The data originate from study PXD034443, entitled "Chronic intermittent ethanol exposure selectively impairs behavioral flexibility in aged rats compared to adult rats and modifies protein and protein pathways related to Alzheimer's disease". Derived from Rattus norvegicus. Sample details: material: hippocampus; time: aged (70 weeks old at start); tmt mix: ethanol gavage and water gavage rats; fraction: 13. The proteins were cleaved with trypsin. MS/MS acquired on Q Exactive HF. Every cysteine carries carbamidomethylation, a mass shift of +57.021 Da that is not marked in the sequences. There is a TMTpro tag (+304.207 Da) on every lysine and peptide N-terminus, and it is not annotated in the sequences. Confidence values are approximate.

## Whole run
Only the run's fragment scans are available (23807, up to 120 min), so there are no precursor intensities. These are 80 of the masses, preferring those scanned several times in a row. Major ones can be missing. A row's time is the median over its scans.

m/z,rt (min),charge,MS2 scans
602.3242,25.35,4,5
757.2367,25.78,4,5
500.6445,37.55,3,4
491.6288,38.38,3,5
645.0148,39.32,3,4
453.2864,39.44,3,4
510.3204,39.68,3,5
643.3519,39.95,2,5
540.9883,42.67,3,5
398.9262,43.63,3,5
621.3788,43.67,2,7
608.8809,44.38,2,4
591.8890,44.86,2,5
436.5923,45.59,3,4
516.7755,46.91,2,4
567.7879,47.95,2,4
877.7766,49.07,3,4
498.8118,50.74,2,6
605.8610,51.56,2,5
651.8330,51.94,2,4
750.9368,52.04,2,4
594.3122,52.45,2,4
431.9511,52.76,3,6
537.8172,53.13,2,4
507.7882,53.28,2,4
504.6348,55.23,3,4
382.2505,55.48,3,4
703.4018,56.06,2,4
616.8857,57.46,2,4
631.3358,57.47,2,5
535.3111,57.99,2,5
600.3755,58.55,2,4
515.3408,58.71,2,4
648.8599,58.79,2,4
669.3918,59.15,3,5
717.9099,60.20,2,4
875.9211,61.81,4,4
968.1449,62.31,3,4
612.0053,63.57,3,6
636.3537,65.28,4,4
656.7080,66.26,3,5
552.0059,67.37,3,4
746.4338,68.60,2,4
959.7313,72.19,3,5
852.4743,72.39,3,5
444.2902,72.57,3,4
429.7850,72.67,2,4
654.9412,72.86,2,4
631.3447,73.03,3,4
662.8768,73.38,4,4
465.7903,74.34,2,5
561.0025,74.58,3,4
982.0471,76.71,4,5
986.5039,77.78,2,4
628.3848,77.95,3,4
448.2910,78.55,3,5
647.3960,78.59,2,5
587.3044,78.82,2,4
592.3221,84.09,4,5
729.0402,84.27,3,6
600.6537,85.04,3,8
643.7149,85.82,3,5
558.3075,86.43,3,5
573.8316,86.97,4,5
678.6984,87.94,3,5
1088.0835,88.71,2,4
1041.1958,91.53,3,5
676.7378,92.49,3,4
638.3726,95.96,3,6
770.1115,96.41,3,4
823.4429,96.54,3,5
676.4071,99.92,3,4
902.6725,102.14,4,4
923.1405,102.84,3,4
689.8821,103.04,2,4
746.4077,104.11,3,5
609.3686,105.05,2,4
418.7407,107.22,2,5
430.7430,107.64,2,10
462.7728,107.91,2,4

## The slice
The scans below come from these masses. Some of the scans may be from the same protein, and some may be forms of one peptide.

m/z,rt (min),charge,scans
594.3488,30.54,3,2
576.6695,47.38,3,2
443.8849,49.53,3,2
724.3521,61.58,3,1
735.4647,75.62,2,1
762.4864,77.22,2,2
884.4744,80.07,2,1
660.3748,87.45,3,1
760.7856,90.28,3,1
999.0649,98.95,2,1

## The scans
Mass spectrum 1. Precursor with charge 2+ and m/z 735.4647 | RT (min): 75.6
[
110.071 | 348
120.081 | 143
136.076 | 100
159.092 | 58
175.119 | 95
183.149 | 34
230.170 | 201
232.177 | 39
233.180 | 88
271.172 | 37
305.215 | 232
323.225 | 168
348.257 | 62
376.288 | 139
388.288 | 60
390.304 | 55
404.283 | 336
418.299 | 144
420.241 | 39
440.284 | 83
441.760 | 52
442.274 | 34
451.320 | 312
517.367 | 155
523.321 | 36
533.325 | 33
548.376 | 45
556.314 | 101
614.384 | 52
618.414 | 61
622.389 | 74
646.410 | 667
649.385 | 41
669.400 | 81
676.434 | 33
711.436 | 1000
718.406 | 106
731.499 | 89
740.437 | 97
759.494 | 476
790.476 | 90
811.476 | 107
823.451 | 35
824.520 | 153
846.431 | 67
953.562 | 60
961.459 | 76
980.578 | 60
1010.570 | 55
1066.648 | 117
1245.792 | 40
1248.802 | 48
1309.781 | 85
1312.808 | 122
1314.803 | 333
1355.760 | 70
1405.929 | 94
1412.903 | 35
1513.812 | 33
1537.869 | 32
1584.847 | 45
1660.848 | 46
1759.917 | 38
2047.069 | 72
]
What each peak is:
451.320	y1 +K
548.376	y2 +P
711.436	y3 +Y
824.520	y4 +L
953.562	y5 +E
1066.648	y6 +L
404.283	b1 +V
517.367	b2 +L
646.410	b3 +E
759.494	b4 +L
376.288	a1
618.414	a3
731.499	a4
136.076	imm. Y
305.215	whole tag
First choice: VLELYPK
Assignment confidence: near certain, 99%
Source protein: E3 ubiquitin-protein ligase RNF8 (Rnf8, Q4KLN8) (or a close relative)

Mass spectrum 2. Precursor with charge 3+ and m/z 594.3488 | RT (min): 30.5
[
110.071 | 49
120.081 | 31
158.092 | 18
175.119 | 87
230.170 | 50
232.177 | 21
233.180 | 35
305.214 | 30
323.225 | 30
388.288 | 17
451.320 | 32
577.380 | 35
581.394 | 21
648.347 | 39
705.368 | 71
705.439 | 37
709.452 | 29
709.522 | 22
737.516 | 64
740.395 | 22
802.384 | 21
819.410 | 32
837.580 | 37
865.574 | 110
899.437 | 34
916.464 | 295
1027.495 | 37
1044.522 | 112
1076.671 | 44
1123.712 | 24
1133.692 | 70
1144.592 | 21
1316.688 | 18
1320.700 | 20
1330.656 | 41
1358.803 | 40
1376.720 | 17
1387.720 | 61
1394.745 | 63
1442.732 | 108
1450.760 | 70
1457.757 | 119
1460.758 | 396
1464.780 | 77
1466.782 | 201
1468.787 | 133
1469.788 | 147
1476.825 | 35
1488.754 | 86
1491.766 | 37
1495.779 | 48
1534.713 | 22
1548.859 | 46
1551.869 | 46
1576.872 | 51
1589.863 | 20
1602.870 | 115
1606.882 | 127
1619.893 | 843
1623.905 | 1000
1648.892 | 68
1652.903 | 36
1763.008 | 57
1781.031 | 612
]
What each peak is:
175.119	y1 +R
648.347	y5
705.368	y6 +G
819.410	y7 +N
916.464	y8 +P
1044.522	y9 +Q
737.516	b1 +K
865.574	b2 +Q
1076.671	b4 +PN
1133.692	b5 +G
1358.803	b7 +PQ
158.092	y1-NH3
802.384	y7-NH3
899.437	y8-NH3
1027.495	y9-NH3
709.522	a1
837.580	a2
1781.031	precursor
120.081	imm. F
305.214	whole tag
First choice: KQPNGPQTFR
Assignment confidence: near certain, 99%
Source protein: C2 calcium-dependent domain containing 2 (C2cd2, A6IQH6)

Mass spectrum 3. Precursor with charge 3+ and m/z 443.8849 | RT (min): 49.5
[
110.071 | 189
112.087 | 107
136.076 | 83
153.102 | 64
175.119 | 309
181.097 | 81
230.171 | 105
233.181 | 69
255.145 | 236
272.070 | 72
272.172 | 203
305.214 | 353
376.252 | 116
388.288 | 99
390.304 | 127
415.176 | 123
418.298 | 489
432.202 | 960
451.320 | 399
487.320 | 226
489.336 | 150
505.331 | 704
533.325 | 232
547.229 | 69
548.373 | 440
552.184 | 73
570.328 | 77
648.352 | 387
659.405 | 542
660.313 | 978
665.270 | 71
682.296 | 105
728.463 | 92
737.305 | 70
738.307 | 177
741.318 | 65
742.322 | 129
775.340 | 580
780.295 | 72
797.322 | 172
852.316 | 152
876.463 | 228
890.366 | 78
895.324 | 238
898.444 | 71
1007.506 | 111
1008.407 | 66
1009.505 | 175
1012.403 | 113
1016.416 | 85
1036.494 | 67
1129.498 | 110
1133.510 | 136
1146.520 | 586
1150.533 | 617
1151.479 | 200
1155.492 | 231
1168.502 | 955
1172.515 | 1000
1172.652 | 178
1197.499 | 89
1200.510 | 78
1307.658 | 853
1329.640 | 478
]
What each peak is:
175.119	y1 +R
272.172	y2 +P
432.202	y3 +C
682.296	y5 +LD[+21.9819]
797.322	y6 +D
418.298	b1 +L
533.325	b2 +D
648.352	b3 +D
898.444	b5 +LD[+21.9819]
255.145	y2-NH3
415.176	y3-NH3
552.184	y4-NH3
665.270	y5-NH3
780.295	y6-NH3
895.324	y7-NH3
390.304	a1
505.331	a2
1329.640	precursor
112.087	imm. R-NH3
305.214	whole tag
First choice: LDDLDCPR + a sodium ion in place of a proton (+21.982 Da) (site open)
Assignment confidence: very likely, 90%
Source protein: Intercellular adhesion molecule 5 (Icam5, D4A435)

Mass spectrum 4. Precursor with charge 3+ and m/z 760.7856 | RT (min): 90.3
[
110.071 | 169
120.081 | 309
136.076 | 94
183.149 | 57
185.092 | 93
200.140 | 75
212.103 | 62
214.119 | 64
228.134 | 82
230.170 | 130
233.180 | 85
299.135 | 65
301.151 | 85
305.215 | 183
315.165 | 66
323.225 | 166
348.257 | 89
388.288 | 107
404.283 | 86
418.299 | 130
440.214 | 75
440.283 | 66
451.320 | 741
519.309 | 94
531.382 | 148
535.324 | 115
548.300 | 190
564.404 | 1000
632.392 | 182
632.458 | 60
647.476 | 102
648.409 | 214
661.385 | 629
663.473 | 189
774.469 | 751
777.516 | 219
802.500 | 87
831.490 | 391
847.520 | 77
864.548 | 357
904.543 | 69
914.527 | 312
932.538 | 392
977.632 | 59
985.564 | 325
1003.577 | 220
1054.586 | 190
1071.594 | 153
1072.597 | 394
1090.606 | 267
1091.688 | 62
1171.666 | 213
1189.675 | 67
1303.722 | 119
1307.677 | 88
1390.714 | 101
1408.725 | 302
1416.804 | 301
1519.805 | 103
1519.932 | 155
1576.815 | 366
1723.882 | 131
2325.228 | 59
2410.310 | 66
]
What each peak is:
451.320	y1 +K
564.404	y2 +L
663.473	y3 +V
777.516	y4 +N
864.548	y5 +S
977.632	y6 +L
548.300	b2 +NE
661.385	b3 +L
774.469	b4 +L
831.490	b5 +G
932.538	b6 +T
1003.577	b7 +A
1090.606	b8 +S
1189.675	b9 +V
1303.722	b10 +N
1416.804	b11 +L
847.520	y5-NH3
914.527	b6-H2O
985.564	b7-H2O
1072.597	b8-H2O
1171.666	b9-H2O
904.543	a6
200.140	internal-NL-CO
214.119	internal-VN
228.134	internal-NL
301.151	internal-SVN
315.165	internal-NLS
305.215	whole tag
First choice: NELLGTASVNLSNVLK
Assignment confidence: near certain, 99%
Source protein: E3 ubiquitin-protein ligase (Wwp2, A0ABK0LVG9)

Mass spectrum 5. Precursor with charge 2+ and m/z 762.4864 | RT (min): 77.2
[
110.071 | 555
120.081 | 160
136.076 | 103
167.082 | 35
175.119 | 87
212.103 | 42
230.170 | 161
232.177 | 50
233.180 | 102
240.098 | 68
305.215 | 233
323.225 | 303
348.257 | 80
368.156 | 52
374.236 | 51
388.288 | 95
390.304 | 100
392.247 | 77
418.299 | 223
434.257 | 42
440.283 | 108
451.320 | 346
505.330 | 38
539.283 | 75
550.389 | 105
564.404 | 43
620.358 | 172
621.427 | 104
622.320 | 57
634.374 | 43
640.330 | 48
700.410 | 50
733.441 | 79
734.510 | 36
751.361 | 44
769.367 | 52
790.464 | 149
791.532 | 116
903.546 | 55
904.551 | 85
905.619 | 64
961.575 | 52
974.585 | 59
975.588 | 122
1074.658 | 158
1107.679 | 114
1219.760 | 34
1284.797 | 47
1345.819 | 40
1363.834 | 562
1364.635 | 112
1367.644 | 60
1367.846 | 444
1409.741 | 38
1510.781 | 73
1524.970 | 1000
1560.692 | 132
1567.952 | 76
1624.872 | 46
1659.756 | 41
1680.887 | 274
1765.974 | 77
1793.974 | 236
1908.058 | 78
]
What each peak is:
451.320	y1 +K
550.389	y2 +V
621.427	y3 +A
734.510	y4 +L
791.532	y5 +G
418.299	b1 +I
505.330	b2 +S
620.358	b3 +D
733.441	b4 +L
790.464	b5 +G
903.546	b6 +L
974.585	b7 +A
390.304	a1
305.215	whole tag
First choice: ISDLGLAVK
Assignment confidence: near certain, 99%
Source protein: G protein-coupled receptor kinase 5 (Grk5, Q62833)

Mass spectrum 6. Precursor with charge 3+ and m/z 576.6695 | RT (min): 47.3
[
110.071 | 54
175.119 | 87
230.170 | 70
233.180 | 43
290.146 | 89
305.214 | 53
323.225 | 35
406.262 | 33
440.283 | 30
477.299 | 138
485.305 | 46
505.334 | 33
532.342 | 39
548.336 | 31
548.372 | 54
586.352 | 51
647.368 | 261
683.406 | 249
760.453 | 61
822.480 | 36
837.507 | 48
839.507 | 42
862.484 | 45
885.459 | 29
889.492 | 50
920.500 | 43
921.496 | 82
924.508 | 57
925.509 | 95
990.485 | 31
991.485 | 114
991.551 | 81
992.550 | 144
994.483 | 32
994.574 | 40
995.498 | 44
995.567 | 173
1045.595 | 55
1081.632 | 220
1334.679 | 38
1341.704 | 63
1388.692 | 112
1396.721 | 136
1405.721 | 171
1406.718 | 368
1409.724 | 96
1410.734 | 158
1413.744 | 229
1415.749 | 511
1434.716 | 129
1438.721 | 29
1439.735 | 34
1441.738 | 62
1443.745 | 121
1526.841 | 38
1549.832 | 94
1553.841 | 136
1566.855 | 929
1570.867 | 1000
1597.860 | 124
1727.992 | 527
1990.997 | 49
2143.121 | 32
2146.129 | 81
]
What each peak is: none made
First choice: unidentified

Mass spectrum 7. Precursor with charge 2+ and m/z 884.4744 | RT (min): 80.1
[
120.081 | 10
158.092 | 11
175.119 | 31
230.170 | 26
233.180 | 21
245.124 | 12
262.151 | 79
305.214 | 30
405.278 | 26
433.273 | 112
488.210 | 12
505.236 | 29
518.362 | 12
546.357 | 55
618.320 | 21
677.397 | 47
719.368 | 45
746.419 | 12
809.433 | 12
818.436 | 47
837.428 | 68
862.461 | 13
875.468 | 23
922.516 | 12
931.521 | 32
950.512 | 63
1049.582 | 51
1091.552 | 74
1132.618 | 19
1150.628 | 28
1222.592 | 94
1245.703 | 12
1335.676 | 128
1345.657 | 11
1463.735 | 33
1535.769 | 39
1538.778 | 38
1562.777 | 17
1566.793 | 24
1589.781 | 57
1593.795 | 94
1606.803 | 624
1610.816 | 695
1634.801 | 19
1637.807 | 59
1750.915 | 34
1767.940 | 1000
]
What each peak is:
175.119	y1 +R
262.151	y2 +S
505.236	y5 +GGE
618.320	y6 +L
719.368	y7 +T
818.436	y8 +V
931.521	y9 +I
1091.552	y10 +C
1222.592	y11 +M
1335.676	y12 +L
433.273	b1 +Q
546.357	b2 +L
677.397	b3 +M
837.428	b4 +C
950.512	b5 +I
1049.582	b6 +V
1150.628	b7 +T
158.092	y1-NH3
245.124	y2-NH3
488.210	y5-NH3
1132.618	b7-H2O
1245.703	b8-H2O
405.278	a1
518.362	a2
809.433	a4
922.516	a5
875.468	precursor-H2O²⁺
1767.940	precursor
305.214	whole tag
First choice: QLMCIVTLGGESR
Assignment confidence: near certain, 99%
Source protein: Intercellular adhesion molecule 5 (Icam5, D4A435)

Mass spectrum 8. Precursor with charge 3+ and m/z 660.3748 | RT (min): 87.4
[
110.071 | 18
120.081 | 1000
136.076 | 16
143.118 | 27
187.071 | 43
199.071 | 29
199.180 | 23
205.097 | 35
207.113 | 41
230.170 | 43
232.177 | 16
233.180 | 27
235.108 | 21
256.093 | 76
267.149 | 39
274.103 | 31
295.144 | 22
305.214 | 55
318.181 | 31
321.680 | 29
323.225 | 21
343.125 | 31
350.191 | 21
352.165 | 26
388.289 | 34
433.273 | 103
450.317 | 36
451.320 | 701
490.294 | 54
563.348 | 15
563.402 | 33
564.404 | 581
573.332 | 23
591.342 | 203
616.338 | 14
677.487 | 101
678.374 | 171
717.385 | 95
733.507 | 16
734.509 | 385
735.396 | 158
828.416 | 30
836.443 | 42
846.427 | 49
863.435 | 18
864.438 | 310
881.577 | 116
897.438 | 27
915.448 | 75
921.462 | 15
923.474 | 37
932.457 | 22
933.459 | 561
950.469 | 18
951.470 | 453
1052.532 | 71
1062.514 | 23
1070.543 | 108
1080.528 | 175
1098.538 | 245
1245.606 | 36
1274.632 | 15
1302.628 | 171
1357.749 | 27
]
What each peak is:
451.320	y1 +K
564.404	y2 +L
677.487	y3 +L
734.509	y4 +G
881.577	y5 +F
433.273	b1 +Q
490.294	b2 +G
591.342	b3 +T
678.374	b4 +S
735.396	b5 +G
864.438	b6 +E
951.470	b7 +S
1098.538	b8 +F
1245.606	b9 +F
1302.628	b10 +G
573.332	b3-H2O
717.385	b5-H2O
846.427	b6-H2O
933.459	b7-H2O
1080.528	b8-H2O
563.348	a3
836.443	a6
923.474	a7
1070.543	a8
1274.632	a10
187.071	internal-GE
205.097	internal-FG
207.113	internal-SF-CO
235.108	internal-SF
256.093	internal-SGE-H2O
267.149	internal-FF-CO
274.103	internal-SGE
295.144	internal-FF
318.181	internal-FGL
352.165	internal-FFG
120.081	imm. F
305.214	whole tag
First choice: QGTSGESFFGLLK
Assignment confidence: near certain, 99%
Source protein: Signal-induced proliferation-associated 1 like 1 (Sipa1l1, F1LS65)

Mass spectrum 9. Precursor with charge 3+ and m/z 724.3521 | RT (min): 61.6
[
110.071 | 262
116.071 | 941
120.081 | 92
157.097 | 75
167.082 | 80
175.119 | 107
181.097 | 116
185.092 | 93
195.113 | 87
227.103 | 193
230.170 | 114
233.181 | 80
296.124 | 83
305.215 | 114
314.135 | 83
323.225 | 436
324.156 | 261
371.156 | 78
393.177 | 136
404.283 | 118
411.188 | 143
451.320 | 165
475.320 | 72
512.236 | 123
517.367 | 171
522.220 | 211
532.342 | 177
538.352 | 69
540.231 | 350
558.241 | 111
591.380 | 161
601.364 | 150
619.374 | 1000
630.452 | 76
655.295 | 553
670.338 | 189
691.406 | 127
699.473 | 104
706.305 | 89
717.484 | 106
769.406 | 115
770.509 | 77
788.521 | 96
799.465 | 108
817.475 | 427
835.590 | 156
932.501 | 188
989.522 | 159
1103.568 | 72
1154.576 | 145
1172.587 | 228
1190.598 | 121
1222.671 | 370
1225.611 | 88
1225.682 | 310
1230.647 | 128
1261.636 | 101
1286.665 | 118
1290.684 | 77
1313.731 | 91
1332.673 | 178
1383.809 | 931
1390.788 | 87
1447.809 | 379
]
What each peak is:
116.071	y1 +P
558.241	y5
655.295	y6 +P
475.320	b2 +LG
532.342	b3 +G
619.374	b4 +S
817.475	b6 +PT
932.501	b7 +N[+0.9840]
989.522	b8 +G
1103.568	b9 +N
1190.598	b10 +S
1261.636	b11 +A
1332.673	b12 +A
227.103	y2-H2O
314.135	y3-H2O
540.231	y5-H2O
601.364	b4-H2O
799.465	b6-H2O
1172.587	b10-H2O
591.380	a4
157.097	internal-SP-CO
167.082	internal-SP-H2O
185.092	internal-SP
195.113	internal-PP
324.156	internal-PPE
371.156	internal-PTN[+0.9840]G
411.188	internal-SPPE
305.215	whole tag
First choice: LGGSPTN[+0.9840]GNSAAPSPPESEP
Assignment confidence: near certain, 99%
Source protein: Diphosphoinositol polyphosphate phosphohydrolase 3-alpha (Nudt11, D3ZYH3)

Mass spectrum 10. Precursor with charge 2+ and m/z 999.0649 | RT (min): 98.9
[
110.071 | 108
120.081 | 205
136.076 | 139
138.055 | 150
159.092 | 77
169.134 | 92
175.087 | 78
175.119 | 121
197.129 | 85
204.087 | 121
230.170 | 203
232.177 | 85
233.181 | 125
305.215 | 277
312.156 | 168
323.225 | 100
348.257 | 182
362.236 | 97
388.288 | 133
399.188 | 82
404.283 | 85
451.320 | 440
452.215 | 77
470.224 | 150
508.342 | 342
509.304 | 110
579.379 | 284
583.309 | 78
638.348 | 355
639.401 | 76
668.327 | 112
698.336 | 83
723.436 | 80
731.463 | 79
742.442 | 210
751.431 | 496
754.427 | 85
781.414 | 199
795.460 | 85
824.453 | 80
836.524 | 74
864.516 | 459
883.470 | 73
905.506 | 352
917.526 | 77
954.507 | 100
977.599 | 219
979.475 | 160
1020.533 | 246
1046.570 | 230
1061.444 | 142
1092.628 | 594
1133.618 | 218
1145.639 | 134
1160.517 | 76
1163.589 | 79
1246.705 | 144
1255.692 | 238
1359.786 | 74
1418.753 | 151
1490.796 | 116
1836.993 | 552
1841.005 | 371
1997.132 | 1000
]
What each peak is:
451.320	y1 +K
508.342	y2 +G
579.379	y3 +A
742.442	y4 +Y
905.506	y5 +Y
1020.533	y6 +D
1133.618	y7 +L
1246.705	y8 +L
1359.786	y9 +L
362.236	b1 +G
509.304	b2 +F
638.348	b3 +E
751.431	b4 +L
864.516	b5 +L
977.599	b6 +L
1092.628	b7 +D
1255.692	b8 +Y
1418.753	b9 +Y
723.436	a4
836.524	a5
1997.132	precursor
120.081	imm. F
136.076	imm. Y
305.215	whole tag
First choice: GFELLLDYYAGK
Assignment confidence: near certain, 99%
Source protein: A-kinase anchor protein SPHKAP (Sphkap, P0C6C0)

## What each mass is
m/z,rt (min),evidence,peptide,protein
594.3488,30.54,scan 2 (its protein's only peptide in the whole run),KQPNGPQTFR,C2cd2 (rests on one peptide)
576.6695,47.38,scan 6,unknown,-
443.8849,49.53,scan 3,LDDLDCPR with a sodium ion in place of a proton (+21.982 Da); the site is not settled,Icam5
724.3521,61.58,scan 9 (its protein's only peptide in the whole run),LGGSPTN[+0.9840]GNSAAPSPPESEP,Nudt11 (rests on one peptide)
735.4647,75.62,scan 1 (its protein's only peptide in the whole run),VLELYPK,Rnf8 (or a close relative) (rests on one peptide)
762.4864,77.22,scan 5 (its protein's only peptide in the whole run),ISDLGLAVK,Grk5 (rests on one peptide)
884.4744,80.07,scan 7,QLMCIVTLGGESR,Icam5
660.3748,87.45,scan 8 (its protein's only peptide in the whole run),QGTSGESFFGLLK,Sipa1l1 (rests on one peptide)
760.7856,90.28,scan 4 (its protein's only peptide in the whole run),NELLGTASVNLSNVLK,Wwp2 (rests on one peptide)
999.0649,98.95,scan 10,GFELLLDYYAGK,Sphkap

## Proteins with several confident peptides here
- Scans 3 and 7: 2 peptides of Intercellular adhesion molecule 5 (Icam5, D4A435). These scans cover residues 299-311 and 410-417 of its 917 residues.